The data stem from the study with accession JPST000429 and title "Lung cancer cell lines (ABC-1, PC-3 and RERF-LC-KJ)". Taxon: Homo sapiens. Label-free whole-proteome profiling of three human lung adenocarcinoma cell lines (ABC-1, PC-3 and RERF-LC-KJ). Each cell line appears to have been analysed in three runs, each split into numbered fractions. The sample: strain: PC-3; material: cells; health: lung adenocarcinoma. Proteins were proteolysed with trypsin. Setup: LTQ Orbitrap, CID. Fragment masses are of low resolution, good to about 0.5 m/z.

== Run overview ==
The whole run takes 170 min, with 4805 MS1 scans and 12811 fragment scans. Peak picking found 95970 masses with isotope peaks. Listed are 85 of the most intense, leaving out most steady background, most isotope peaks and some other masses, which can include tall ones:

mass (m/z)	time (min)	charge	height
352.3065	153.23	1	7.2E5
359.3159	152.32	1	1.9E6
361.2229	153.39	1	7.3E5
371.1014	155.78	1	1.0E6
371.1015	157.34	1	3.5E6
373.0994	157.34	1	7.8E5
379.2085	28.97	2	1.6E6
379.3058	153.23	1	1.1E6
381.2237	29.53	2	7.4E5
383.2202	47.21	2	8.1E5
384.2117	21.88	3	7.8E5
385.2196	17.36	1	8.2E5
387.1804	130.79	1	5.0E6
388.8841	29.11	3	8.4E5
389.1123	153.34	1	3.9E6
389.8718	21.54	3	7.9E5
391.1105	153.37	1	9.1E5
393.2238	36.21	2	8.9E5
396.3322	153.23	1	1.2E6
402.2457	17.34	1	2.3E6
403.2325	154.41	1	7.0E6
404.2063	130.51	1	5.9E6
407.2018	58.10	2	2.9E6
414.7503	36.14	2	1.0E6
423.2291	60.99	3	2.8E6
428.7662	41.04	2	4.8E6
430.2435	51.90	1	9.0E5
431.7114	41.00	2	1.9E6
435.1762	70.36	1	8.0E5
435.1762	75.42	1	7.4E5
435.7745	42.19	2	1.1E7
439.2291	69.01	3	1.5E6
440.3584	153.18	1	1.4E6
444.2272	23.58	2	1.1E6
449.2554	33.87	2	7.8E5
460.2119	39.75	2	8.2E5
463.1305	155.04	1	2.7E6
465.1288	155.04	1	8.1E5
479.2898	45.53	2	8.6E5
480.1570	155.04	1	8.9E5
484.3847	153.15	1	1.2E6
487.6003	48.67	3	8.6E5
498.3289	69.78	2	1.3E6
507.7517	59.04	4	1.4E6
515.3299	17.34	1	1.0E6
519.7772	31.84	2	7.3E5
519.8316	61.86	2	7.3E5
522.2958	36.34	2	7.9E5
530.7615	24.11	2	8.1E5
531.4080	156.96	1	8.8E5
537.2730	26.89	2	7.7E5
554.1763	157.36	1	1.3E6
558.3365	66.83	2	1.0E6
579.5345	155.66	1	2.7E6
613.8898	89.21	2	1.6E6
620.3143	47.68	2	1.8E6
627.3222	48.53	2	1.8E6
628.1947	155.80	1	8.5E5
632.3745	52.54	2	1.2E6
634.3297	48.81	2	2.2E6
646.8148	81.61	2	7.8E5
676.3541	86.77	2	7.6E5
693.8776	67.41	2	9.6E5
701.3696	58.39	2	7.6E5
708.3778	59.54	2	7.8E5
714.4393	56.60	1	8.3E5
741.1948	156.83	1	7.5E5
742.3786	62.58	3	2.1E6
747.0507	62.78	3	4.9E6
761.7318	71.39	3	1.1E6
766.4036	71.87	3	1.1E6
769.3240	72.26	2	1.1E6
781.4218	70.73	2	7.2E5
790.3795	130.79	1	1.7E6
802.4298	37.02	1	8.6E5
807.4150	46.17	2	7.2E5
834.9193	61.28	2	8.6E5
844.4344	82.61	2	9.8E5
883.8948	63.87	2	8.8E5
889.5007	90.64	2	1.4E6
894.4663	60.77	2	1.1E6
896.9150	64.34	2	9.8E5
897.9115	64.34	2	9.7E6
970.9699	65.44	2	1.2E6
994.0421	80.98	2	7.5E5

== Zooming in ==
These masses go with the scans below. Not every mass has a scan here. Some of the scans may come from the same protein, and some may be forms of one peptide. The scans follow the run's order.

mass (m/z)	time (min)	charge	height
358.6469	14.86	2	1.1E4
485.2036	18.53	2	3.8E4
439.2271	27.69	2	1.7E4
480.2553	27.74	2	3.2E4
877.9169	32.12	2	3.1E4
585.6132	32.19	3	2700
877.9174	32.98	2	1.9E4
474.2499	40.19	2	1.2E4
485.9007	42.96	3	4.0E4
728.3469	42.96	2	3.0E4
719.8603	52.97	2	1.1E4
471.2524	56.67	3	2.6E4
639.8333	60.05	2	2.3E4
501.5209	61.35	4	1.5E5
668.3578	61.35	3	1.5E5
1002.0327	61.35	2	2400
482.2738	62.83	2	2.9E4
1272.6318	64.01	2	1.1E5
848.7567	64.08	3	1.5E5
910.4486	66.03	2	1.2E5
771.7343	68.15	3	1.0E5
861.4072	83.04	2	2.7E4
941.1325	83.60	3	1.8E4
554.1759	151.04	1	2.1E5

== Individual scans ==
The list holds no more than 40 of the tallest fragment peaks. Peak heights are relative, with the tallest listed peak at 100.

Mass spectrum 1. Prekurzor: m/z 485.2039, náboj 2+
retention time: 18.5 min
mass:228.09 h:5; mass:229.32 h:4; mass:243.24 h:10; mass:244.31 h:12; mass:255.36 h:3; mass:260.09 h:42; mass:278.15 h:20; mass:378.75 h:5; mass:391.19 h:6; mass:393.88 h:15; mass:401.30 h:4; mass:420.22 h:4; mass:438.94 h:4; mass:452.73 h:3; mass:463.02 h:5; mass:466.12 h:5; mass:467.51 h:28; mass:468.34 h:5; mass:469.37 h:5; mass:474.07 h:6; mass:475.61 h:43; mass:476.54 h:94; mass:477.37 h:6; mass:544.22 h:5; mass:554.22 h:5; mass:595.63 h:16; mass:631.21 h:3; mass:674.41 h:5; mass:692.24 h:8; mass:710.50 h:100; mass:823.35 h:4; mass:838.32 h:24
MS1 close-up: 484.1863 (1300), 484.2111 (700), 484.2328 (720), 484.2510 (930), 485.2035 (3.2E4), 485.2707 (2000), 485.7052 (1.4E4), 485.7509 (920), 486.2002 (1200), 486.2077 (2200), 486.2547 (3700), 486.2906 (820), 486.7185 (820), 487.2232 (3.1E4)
Proposed sequence: MQDTSEMK
Conf.: near certain
Source protein: Utrophin (UTRN, P46939)
Marked peaks: 278.15 y2; 710.50 y6; 838.32 y7; 260.09 b2; 692.24 b6; 823.35 b7; 476.54 p-H2O^2

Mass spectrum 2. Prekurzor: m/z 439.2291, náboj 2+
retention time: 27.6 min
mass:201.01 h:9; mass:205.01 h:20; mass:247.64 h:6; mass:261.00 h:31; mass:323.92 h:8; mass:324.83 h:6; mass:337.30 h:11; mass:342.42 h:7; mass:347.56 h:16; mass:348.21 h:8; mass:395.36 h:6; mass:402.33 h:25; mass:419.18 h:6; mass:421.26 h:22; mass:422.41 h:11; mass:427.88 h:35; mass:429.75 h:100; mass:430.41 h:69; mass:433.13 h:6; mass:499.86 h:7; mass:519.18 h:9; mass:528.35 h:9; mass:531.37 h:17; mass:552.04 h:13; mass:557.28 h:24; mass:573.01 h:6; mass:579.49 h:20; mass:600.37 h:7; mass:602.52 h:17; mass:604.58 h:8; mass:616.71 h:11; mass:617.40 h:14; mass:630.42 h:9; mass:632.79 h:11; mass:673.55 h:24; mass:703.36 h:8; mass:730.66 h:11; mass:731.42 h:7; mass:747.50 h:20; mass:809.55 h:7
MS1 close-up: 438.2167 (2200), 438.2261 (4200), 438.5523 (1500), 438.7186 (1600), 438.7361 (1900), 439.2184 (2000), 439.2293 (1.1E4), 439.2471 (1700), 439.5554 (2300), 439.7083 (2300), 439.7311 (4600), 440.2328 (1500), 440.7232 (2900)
Proposed sequence: unidentified

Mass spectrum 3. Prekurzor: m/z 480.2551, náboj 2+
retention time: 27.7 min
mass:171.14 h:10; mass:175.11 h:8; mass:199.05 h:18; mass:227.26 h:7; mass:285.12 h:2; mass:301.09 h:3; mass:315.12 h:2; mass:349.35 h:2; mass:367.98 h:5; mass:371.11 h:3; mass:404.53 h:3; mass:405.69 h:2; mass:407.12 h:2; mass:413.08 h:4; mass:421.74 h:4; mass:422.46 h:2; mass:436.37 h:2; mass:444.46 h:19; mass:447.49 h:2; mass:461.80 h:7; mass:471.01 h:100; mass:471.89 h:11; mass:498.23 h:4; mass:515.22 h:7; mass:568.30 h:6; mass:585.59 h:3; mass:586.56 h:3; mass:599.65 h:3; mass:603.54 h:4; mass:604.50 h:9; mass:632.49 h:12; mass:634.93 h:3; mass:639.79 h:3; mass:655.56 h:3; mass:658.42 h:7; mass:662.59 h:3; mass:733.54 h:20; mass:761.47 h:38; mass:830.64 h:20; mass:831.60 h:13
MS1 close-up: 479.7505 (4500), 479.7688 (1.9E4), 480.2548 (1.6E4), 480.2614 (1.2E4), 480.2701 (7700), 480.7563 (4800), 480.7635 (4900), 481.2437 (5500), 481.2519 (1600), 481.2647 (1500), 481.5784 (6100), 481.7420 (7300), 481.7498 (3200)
Proposed sequence: unassigned

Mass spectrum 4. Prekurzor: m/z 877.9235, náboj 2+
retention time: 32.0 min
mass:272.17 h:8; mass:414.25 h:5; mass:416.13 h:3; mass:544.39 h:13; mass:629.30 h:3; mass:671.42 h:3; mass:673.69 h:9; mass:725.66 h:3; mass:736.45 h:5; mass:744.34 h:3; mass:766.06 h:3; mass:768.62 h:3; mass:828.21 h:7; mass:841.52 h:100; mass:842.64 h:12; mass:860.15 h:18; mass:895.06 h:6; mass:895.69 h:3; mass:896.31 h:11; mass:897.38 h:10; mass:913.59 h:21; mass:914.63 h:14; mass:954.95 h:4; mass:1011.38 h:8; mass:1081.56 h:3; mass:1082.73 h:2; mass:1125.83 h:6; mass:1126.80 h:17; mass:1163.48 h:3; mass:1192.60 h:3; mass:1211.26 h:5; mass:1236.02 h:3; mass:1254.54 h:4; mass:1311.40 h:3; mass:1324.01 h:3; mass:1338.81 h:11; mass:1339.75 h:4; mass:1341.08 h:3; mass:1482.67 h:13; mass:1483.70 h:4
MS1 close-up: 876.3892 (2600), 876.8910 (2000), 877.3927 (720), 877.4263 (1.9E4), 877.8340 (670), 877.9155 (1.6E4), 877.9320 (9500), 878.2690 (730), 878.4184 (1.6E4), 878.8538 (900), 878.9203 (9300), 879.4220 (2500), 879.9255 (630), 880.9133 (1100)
Proposed sequence: GEQVSQN(deam)GLPAEQGSPR
Conf.: very likely
Source protein: Spectrin beta chain, non-erythrocytic 1 (SPTBN1, Q01082)
Marked peaks: 272.17 y2; 416.13 y4; 544.39 y5; 673.69 y6; 841.52 y8; 1126.80 y11; 1254.54 y12; 671.42 y13^2; 414.25 b4; 629.30 b6; 896.31 b9-H2O; 842.64 y8 isotope

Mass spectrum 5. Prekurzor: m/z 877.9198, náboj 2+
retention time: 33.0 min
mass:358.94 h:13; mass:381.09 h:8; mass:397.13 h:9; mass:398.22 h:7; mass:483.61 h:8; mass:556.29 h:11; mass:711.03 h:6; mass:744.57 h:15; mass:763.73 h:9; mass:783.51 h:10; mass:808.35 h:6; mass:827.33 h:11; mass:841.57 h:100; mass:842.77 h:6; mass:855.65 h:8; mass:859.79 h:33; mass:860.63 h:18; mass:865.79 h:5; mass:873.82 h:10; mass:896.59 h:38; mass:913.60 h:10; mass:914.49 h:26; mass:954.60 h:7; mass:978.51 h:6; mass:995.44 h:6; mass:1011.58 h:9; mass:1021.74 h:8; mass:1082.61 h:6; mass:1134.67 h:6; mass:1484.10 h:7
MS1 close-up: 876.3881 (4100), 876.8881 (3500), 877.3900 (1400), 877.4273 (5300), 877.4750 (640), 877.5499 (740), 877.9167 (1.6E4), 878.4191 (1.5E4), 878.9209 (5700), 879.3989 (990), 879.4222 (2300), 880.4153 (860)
Proposed sequence: GEQVSQN(deam)GLPAEQGSPR
Conf.: likely
Not ruled out: GEQ(deam)VSQNGLPAEQGSPR [long shot]; GEQVSQ(deam)NGLPAEQGSPR [long shot]
Source protein: Spectrin beta chain, non-erythrocytic 1 (SPTBN1, Q01082)
Marked peaks for the leading candidate: 841.57 y8; 954.60 y9; 914.49 b9; 1082.61 b11; 397.13 b4-NH3; 783.51 b8-H2O; 896.59 b9-H2O; 744.57 y7 or b7; 1011.58 y10 or b10; 842.77 y8 isotope

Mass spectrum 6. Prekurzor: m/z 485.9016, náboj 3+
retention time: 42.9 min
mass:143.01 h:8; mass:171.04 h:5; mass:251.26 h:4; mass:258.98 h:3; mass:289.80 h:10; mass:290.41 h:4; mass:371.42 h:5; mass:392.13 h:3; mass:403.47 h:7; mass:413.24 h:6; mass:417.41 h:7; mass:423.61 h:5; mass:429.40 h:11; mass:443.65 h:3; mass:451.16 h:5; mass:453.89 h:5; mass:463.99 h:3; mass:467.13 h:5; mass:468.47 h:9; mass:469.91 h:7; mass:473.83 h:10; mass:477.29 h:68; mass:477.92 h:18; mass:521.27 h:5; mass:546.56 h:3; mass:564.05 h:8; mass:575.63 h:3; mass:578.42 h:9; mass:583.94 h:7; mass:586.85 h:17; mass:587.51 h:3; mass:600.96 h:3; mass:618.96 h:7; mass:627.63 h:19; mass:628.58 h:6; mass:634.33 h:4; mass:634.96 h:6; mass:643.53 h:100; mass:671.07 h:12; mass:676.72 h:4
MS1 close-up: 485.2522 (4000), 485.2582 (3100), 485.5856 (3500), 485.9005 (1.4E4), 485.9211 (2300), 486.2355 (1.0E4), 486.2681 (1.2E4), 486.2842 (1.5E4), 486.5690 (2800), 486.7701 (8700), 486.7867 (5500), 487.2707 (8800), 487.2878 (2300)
Proposed sequence: GLIMHEEENLDR
Conf.: near certain
Source protein: Nesprin-2 (SYNE2, Q8WXH0)
Marked peaks: 521.27 y8^2; 586.85 y9^2; 643.53 y10^2; 429.40 y10^3; 171.04 b2; 583.94 b10^2

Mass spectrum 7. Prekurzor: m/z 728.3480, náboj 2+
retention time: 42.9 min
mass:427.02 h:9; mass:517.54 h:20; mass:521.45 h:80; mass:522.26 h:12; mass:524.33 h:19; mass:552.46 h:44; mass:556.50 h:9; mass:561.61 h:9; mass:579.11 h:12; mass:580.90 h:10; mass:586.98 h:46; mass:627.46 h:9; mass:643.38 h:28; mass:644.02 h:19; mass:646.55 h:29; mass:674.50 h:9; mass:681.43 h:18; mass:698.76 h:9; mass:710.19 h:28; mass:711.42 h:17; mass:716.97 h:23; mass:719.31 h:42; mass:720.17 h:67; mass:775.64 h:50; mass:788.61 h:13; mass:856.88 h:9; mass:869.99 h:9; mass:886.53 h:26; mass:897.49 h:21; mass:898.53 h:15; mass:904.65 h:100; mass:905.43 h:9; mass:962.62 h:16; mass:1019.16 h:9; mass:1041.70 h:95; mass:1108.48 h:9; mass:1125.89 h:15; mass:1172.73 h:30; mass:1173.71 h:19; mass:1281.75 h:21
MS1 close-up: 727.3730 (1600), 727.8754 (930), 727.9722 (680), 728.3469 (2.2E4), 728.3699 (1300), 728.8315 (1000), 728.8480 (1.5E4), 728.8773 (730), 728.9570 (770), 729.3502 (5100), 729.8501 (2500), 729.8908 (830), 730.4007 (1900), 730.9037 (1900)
Proposed sequence: GLIMHEEENLDR
Conf.: near certain
Source protein: Nesprin-2 (SYNE2, Q8WXH0)
Marked peaks: 517.54 y4; 646.55 y5; 775.64 y6; 904.65 y7; 1041.70 y8; 521.45 y8^2; 1172.73 y9; 586.98 y9^2; 552.46 b5; 681.43 b6; 1281.75 b11; 719.31 p-H2O^2; 1173.71 y9 isotope

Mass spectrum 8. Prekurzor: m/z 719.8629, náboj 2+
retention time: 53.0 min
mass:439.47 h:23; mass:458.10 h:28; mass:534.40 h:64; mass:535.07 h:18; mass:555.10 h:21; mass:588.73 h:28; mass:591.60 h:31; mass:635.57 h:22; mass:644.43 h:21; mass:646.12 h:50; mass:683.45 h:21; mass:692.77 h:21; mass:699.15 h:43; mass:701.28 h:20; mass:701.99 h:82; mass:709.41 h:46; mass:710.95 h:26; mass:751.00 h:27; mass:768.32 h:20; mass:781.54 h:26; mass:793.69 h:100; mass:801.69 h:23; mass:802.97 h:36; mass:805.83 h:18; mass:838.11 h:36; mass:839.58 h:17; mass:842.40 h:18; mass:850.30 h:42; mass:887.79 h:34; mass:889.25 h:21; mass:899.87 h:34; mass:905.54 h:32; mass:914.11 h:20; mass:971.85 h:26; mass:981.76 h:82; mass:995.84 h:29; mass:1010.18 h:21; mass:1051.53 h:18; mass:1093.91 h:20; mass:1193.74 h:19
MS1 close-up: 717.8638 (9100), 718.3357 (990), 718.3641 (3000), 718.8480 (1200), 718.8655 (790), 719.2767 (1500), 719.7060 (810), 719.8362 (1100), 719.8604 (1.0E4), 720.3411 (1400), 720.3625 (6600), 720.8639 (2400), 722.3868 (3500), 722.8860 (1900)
Proposed sequence: TSGVLSTTGTPFDR
Conf.: very likely
Source protein: Protocadherin Fat 1 (FAT1, Q14517)
Marked peaks: 534.40 y4; 635.57 y5; 793.69 y7; 981.76 y9; 1193.74 y11; 905.54 b10; 710.95 p-H2O^2

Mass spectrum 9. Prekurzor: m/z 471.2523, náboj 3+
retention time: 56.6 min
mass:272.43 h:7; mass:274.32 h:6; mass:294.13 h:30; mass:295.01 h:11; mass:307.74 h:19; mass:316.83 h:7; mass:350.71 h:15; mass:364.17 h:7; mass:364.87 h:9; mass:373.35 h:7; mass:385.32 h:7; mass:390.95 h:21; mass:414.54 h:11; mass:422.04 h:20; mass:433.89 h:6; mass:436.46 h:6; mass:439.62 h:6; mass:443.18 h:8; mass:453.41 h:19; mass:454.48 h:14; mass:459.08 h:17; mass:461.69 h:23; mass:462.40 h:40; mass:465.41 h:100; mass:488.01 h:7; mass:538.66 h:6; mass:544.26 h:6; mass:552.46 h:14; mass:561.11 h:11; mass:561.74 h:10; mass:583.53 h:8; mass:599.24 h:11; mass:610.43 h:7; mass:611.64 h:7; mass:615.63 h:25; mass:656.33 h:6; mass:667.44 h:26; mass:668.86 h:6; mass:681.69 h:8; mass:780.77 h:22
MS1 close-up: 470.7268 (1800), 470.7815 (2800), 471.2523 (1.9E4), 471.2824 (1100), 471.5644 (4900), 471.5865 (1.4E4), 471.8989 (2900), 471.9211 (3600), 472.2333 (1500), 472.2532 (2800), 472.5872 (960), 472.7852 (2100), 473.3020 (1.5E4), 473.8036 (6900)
Proposed sequence: EFGGIGAPPSPGVAR
Conf.: likely
Source protein: Synaptojanin-1 (SYNJ1, O43426), if the peptide is right
Marked peaks: 390.95 y8^2; 316.83 b7^2; 385.32 y4-NH3; 373.35 b4-H2O; 307.74 b7-H2O^2; 610.43 b14-H2O^2; 465.41 p-H2O^3

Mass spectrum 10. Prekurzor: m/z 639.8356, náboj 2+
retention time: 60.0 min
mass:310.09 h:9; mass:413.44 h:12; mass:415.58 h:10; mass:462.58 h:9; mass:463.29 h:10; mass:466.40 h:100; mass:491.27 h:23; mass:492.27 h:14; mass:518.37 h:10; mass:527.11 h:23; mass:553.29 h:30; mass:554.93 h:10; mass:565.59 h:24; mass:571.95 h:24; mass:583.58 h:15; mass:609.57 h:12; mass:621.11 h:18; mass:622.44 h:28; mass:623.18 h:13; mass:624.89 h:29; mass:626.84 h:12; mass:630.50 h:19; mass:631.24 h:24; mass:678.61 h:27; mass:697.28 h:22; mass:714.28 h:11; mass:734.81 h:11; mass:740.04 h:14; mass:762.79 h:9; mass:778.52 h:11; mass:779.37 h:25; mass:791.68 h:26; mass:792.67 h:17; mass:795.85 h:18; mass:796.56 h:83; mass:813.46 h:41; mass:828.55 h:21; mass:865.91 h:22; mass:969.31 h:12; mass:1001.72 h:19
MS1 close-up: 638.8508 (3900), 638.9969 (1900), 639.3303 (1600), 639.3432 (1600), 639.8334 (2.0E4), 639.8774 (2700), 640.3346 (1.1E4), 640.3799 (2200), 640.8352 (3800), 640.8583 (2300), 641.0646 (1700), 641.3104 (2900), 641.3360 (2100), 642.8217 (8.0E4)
Proposed sequence: AGNNMLLVGVHGP
Conf.: near certain
Source protein: Filamin-A (FLNA, P21333)
Marked peaks: 466.40 y5; 565.59 y6; 678.61 y7; 791.68 y8; 813.46 b8; 796.56 b8-NH3; 631.24 p-H2O^2; 792.67 y8 isotope

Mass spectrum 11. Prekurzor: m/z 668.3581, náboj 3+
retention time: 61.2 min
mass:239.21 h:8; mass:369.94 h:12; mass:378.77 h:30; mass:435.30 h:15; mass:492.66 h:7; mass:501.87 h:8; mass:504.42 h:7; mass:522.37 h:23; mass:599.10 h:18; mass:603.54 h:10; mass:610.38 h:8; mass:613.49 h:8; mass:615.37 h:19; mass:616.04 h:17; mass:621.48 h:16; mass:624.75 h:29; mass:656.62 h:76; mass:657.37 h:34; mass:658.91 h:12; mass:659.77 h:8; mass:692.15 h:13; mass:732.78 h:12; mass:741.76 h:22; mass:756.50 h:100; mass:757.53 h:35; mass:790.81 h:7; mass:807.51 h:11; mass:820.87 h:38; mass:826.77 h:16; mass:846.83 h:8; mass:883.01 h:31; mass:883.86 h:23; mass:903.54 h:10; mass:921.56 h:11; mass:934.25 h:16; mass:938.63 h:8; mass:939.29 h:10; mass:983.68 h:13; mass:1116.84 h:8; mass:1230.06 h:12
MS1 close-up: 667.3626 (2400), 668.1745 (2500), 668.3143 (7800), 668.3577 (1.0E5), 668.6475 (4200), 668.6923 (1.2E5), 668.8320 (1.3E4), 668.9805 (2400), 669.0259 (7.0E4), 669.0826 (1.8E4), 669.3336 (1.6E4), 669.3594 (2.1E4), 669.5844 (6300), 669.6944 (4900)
Proposed sequence: HTIAVVWGGVNIPHSPYR
Conf.: near certain
Source protein: Filamin-B (FLNB, O75369)
Marked peaks: 435.30 y3; 756.50 y6; 378.77 y6^2; 983.68 y8; 492.66 y8^2; 599.10 y11^2; 692.15 y12^2; 790.81 y14^2; 826.77 y15^2; 883.01 y16^2; 239.21 b2; 621.48 b6; 807.51 b7; 921.56 b9; 624.75 b12^2; 610.38 b17^3; 903.54 b9-H2O; 501.87 b10-H2O^2; 615.37 b12-H2O^2; 522.37 y4 or b5; 741.76 y13^2 or b14^2; 757.53 y6 isotope

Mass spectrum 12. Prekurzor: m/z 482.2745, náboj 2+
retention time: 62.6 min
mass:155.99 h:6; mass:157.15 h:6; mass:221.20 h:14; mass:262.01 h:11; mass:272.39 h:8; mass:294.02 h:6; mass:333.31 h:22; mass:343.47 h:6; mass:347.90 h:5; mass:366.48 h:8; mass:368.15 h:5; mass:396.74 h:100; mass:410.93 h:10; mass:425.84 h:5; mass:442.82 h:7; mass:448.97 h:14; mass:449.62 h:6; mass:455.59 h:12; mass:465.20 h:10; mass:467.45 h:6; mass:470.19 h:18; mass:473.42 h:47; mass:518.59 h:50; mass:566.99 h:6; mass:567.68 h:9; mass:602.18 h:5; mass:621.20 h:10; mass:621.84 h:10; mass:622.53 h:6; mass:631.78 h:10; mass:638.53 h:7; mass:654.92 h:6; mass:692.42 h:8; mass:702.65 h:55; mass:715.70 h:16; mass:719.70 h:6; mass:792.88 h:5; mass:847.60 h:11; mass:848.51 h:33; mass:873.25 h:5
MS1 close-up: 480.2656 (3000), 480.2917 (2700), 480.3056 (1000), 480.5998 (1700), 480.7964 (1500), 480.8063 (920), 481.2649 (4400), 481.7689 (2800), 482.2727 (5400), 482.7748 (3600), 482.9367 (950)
Proposed sequence: FNALFVRP
Conf.: near certain
Source protein: Cytoplasmic dynein 1 heavy chain 1 (DYNC1H1, Q14204)
Marked peaks: 272.39 y2; 518.59 y4; 631.78 y5; 702.65 y6; 262.01 b2; 333.31 b3; 692.42 b6; 848.51 b7; 473.42 p-H2O^2

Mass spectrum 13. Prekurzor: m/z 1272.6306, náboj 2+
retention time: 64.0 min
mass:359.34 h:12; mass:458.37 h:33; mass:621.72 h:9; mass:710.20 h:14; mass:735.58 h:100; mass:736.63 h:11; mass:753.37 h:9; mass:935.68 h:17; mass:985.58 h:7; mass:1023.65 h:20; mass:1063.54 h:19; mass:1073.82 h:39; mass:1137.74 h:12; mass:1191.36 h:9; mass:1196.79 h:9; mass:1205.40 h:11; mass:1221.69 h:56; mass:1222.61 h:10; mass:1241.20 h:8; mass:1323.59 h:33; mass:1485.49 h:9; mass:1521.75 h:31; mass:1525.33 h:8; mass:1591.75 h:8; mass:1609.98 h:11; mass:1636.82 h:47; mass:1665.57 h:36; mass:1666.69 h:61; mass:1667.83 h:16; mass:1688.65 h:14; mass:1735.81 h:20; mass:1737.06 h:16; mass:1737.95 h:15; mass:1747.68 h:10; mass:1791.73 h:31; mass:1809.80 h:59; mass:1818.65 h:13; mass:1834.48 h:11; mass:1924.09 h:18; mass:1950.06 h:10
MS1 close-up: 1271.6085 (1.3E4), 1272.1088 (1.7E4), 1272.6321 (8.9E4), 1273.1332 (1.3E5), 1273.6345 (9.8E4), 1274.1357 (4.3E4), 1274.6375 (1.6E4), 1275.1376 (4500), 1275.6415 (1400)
Proposed sequence: GLVEPVDVVDNADGTQTVNYVPSR
Conf.: near certain
Source protein: Filamin-A (FLNA, P21333)
Marked peaks: 359.34 y3; 458.37 y4; 735.58 y6; 935.68 y8; 1063.54 y9; 1221.69 y11; 1521.75 y14; 1636.82 y15; 1735.81 y16; 1950.06 y18; 1073.82 y20^2; 710.20 b7; 1023.65 b10; 1137.74 b11; 1323.59 b13; 1609.98 b16; 1809.80 b18; 1924.09 b19; 1591.75 b16-H2O; 736.63 y6 isotope; 1222.61 y11 isotope

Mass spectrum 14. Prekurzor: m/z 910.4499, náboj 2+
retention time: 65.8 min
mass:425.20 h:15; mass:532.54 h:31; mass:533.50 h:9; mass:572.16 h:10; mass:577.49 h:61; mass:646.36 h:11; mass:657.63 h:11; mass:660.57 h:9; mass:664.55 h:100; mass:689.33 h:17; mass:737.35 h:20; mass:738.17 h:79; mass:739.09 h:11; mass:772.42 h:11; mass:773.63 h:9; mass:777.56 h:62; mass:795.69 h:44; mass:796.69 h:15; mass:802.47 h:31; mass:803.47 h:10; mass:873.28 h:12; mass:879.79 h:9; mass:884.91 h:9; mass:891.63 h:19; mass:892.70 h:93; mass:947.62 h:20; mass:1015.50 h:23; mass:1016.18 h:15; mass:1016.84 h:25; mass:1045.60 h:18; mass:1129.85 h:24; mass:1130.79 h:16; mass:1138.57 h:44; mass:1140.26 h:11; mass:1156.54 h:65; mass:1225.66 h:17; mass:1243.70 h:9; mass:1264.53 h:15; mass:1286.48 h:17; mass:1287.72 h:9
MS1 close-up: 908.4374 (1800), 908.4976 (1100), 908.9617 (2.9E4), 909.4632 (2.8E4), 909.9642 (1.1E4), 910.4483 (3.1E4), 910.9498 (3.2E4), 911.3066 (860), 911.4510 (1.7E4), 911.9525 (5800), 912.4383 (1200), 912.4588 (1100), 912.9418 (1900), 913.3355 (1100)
Proposed sequence: EALELTDTGLLSGSEER
Conf.: near certain
Source protein: Cytoplasmic dynein 1 heavy chain 1 (DYNC1H1, Q14204)
Marked peaks: 577.49 y5; 664.55 y6; 777.56 y7; 947.62 y9; 1264.53 y12; 657.63 b6; 772.42 b7; 1156.54 b11; 1243.70 b12; 646.36 y6-H2O; 425.20 b4-H2O; 1225.66 b12-H2O

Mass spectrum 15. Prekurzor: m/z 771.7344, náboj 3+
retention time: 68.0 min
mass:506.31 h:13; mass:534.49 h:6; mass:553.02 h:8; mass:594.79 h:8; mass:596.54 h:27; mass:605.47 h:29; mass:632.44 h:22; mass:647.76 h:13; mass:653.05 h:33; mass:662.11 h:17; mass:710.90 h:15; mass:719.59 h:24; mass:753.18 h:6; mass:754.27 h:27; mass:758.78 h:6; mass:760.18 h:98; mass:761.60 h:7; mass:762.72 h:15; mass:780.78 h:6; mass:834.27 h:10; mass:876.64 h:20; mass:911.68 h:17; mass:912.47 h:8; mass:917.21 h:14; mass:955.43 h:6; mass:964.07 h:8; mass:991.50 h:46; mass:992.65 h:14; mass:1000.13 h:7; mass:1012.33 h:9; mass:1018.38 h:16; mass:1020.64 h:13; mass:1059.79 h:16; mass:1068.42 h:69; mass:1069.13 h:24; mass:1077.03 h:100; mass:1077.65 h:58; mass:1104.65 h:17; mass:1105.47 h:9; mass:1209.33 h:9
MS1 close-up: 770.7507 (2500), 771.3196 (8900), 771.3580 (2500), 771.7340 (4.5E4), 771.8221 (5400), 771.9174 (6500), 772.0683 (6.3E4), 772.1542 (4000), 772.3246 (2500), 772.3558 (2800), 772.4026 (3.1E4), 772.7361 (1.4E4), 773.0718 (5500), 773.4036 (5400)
Proposed sequence: NTQM(ox)VSSNIITPISLDDVPPR
Conf.: long shot
Source protein: High affinity cAMP-specific and IBMX-insensitive 3',5'-cyclic phosphodiesterase 8A (PDE8A, O60658), if the peptide is right
Marked peaks: 506.31 y9^2; 605.47 y11^2; 662.11 y12^2; 991.50 b9; 1104.65 b10; 553.02 b10^2; 596.54 y11-H2O^2; 653.05 y12-H2O^2; 964.07 b18-H2O^2; 992.65 b9 isotope; 1105.47 b10 isotope

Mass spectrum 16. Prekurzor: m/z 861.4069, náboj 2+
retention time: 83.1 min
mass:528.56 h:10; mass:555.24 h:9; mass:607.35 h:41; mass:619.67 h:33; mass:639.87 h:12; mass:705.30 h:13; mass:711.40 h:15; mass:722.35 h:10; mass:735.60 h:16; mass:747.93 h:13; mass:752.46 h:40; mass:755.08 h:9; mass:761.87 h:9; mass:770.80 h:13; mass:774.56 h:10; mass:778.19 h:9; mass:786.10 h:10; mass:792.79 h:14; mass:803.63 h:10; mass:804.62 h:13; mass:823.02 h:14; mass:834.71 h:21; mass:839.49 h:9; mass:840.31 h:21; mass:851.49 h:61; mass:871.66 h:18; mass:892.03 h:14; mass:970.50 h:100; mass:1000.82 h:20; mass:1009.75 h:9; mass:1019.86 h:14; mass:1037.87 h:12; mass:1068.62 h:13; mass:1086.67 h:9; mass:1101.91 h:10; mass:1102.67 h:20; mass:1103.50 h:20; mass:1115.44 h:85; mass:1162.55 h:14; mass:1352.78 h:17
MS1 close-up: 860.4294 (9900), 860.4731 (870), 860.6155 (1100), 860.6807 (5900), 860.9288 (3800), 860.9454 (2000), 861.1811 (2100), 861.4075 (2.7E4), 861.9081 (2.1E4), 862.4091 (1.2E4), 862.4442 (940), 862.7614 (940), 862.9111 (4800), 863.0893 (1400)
Proposed sequence: DGTYAVTYVPLTAGMY
Conf.: very likely
Source protein: Filamin-B (FLNB, O75369)
Marked peaks: 752.46 y7; 851.49 y8; 1115.44 y10; 607.35 b6; 970.50 b9; 1352.78 b13; 1162.55 b11-H2O

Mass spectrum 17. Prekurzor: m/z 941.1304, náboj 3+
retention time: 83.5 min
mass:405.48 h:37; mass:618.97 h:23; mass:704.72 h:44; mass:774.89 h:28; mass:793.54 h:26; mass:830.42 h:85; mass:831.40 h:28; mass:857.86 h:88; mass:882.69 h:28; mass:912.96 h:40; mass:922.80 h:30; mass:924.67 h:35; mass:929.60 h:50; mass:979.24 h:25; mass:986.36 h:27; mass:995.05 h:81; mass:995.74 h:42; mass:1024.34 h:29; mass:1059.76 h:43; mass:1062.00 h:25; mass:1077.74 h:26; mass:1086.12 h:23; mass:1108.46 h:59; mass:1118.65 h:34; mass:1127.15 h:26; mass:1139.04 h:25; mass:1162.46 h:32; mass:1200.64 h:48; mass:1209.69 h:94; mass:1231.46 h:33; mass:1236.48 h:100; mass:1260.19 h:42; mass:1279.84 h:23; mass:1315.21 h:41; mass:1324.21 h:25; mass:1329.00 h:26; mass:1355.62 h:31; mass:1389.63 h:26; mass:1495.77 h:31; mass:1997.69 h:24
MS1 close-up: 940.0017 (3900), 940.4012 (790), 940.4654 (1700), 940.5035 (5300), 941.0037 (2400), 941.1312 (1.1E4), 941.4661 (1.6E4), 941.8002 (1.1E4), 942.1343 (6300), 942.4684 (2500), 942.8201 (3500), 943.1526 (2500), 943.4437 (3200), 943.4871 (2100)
Proposed sequence: SSEPEHQEALQPVNLSELESIVTER
Conf.: very likely
Source protein: Nesprin-2 (SYNE2, Q8WXH0)
Marked peaks: 405.48 y3; 704.72 y6; 1162.46 y10; 1389.63 y12; 793.54 y14^2; 857.86 y15^2; 924.67 b8; 1108.46 b10; 1236.48 b11; 618.97 b11^2; 830.42 b15^2; 995.05 b18^2; 1059.76 b19^2; 986.36 b18-H2O^2; 929.60 b17-H2O^2 or y8-NH3; 1315.21 b24-H2O^2 or y23-H2O^2; 1324.21 b24^2 or y23^2

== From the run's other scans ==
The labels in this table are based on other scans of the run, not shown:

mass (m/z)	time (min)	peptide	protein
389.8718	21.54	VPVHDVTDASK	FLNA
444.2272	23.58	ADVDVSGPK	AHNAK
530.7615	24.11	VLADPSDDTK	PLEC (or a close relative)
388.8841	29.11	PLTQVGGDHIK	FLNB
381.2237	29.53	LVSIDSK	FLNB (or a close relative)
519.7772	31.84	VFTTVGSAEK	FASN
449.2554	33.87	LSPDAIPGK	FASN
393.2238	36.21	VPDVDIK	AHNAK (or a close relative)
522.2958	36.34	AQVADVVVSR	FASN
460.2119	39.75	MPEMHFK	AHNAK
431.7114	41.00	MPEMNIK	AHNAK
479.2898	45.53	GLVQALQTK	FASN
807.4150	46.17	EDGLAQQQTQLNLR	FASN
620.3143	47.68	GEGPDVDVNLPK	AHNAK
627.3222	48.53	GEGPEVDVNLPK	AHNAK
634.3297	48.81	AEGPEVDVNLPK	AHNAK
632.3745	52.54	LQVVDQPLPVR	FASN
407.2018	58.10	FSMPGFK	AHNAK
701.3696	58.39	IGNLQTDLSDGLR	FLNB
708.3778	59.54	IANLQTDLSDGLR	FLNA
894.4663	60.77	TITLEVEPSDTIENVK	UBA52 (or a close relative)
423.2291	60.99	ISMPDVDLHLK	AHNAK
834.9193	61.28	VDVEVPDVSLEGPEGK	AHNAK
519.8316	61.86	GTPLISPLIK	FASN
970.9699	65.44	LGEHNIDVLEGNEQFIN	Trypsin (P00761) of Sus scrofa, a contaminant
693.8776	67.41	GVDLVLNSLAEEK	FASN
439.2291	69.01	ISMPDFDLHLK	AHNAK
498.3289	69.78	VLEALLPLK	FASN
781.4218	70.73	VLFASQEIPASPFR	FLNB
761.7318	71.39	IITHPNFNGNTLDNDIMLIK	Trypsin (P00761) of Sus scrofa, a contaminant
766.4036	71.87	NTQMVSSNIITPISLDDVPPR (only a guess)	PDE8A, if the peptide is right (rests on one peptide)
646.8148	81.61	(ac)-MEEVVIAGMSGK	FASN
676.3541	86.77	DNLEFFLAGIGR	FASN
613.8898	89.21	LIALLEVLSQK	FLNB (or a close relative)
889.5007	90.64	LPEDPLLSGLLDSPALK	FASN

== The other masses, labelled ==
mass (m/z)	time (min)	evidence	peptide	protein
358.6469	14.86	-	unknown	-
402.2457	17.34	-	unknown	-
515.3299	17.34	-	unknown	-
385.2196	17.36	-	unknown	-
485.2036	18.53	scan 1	MQDTSEMK	UTRN
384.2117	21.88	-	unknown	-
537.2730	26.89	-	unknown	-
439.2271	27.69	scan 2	unknown	-
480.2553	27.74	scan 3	unknown	-
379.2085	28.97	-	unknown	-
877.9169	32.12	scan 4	GEQVSQN(deam)GLPAEQGSPR	SPTBN1
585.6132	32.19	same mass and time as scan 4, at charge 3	GEQVSQN(deam)GLPAEQGSPR	SPTBN1
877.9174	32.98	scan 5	GEQVSQN(deam)GLPAEQGSPR (site uncertain)	SPTBN1
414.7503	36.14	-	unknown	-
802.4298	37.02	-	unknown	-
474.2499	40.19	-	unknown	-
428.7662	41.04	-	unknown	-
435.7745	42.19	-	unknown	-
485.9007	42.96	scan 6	GLIMHEEENLDR	SYNE2
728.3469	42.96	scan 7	GLIMHEEENLDR	SYNE2
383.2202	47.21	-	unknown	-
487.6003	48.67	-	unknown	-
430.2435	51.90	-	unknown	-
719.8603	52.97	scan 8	TSGVLSTTGTPFDR	FAT1
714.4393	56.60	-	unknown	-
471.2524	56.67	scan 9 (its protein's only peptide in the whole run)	EFGGIGAPPSPGVAR (uncertain)	SYNJ1, if the peptide is right (rests on one peptide)
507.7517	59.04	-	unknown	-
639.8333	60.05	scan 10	AGNNMLLVGVHGP	FLNA
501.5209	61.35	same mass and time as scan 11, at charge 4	HTIAVVWGGVNIPHSPYR	FLNB
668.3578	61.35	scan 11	HTIAVVWGGVNIPHSPYR	FLNB
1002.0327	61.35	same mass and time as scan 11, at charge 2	HTIAVVWGGVNIPHSPYR	FLNB
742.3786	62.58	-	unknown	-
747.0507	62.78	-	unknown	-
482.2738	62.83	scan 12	FNALFVRP	DYNC1H1
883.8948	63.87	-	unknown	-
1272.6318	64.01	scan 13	GLVEPVDVVDNADGTQTVNYVPSR	FLNA
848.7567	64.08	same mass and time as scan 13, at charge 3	GLVEPVDVVDNADGTQTVNYVPSR	FLNA
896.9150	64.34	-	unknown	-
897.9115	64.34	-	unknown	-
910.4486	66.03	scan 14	EALELTDTGLLSGSEER	DYNC1H1
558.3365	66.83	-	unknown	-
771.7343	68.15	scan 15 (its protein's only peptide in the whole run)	NTQM(ox)VSSNIITPISLDDVPPR (only a guess)	PDE8A, if the peptide is right (rests on one peptide)
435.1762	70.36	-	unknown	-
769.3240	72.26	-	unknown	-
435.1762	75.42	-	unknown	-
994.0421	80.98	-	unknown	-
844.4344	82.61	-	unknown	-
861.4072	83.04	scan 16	DGTYAVTYVPLTAGMY	FLNB
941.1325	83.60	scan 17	SSEPEHQEALQPVNLSELESIVTER	SYNE2
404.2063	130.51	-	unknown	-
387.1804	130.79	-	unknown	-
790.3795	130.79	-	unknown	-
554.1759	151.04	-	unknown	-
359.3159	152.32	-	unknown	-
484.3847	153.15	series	probably an ethoxylated polymer, in a series with steps of C2H4O	-
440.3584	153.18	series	probably an ethoxylated polymer, in a series with steps of C2H4O	-
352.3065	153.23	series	probably an ethoxylated polymer, in a series with steps of C2H4O	-
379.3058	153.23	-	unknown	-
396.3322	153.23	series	probably an ethoxylated polymer, in a series with steps of C2H4O	-
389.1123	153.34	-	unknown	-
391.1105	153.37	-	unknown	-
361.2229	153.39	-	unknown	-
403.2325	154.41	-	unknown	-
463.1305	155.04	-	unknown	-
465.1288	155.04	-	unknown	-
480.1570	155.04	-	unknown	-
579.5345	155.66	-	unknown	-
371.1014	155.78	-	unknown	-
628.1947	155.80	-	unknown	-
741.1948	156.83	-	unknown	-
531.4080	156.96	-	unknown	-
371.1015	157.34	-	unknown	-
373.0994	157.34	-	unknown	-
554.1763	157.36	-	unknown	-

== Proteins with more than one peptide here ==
- Scans 6, 7 and 17: 2 peptides of Nesprin-2 (SYNE2, Q8WXH0). These scans cover residues 4349-4373 and 5511-5522 of its 6885 residues.
- Scans 10 and 13: 2 peptides of Filamin-A (FLNA, P21333). These scans cover residues 1492-1515 and 2585-2597 of its 2647 residues.
- Scans 11 and 16: 2 peptides of Filamin-B (FLNB, O75369). These scans cover residues 716-733 and 1187-1202 of its 2602 residues.
- Scans 12 and 14: 2 peptides of Cytoplasmic dynein 1 heavy chain 1 (DYNC1H1, Q14204). These scans cover residues 588-595 and 1302-1318 of its 4646 residues.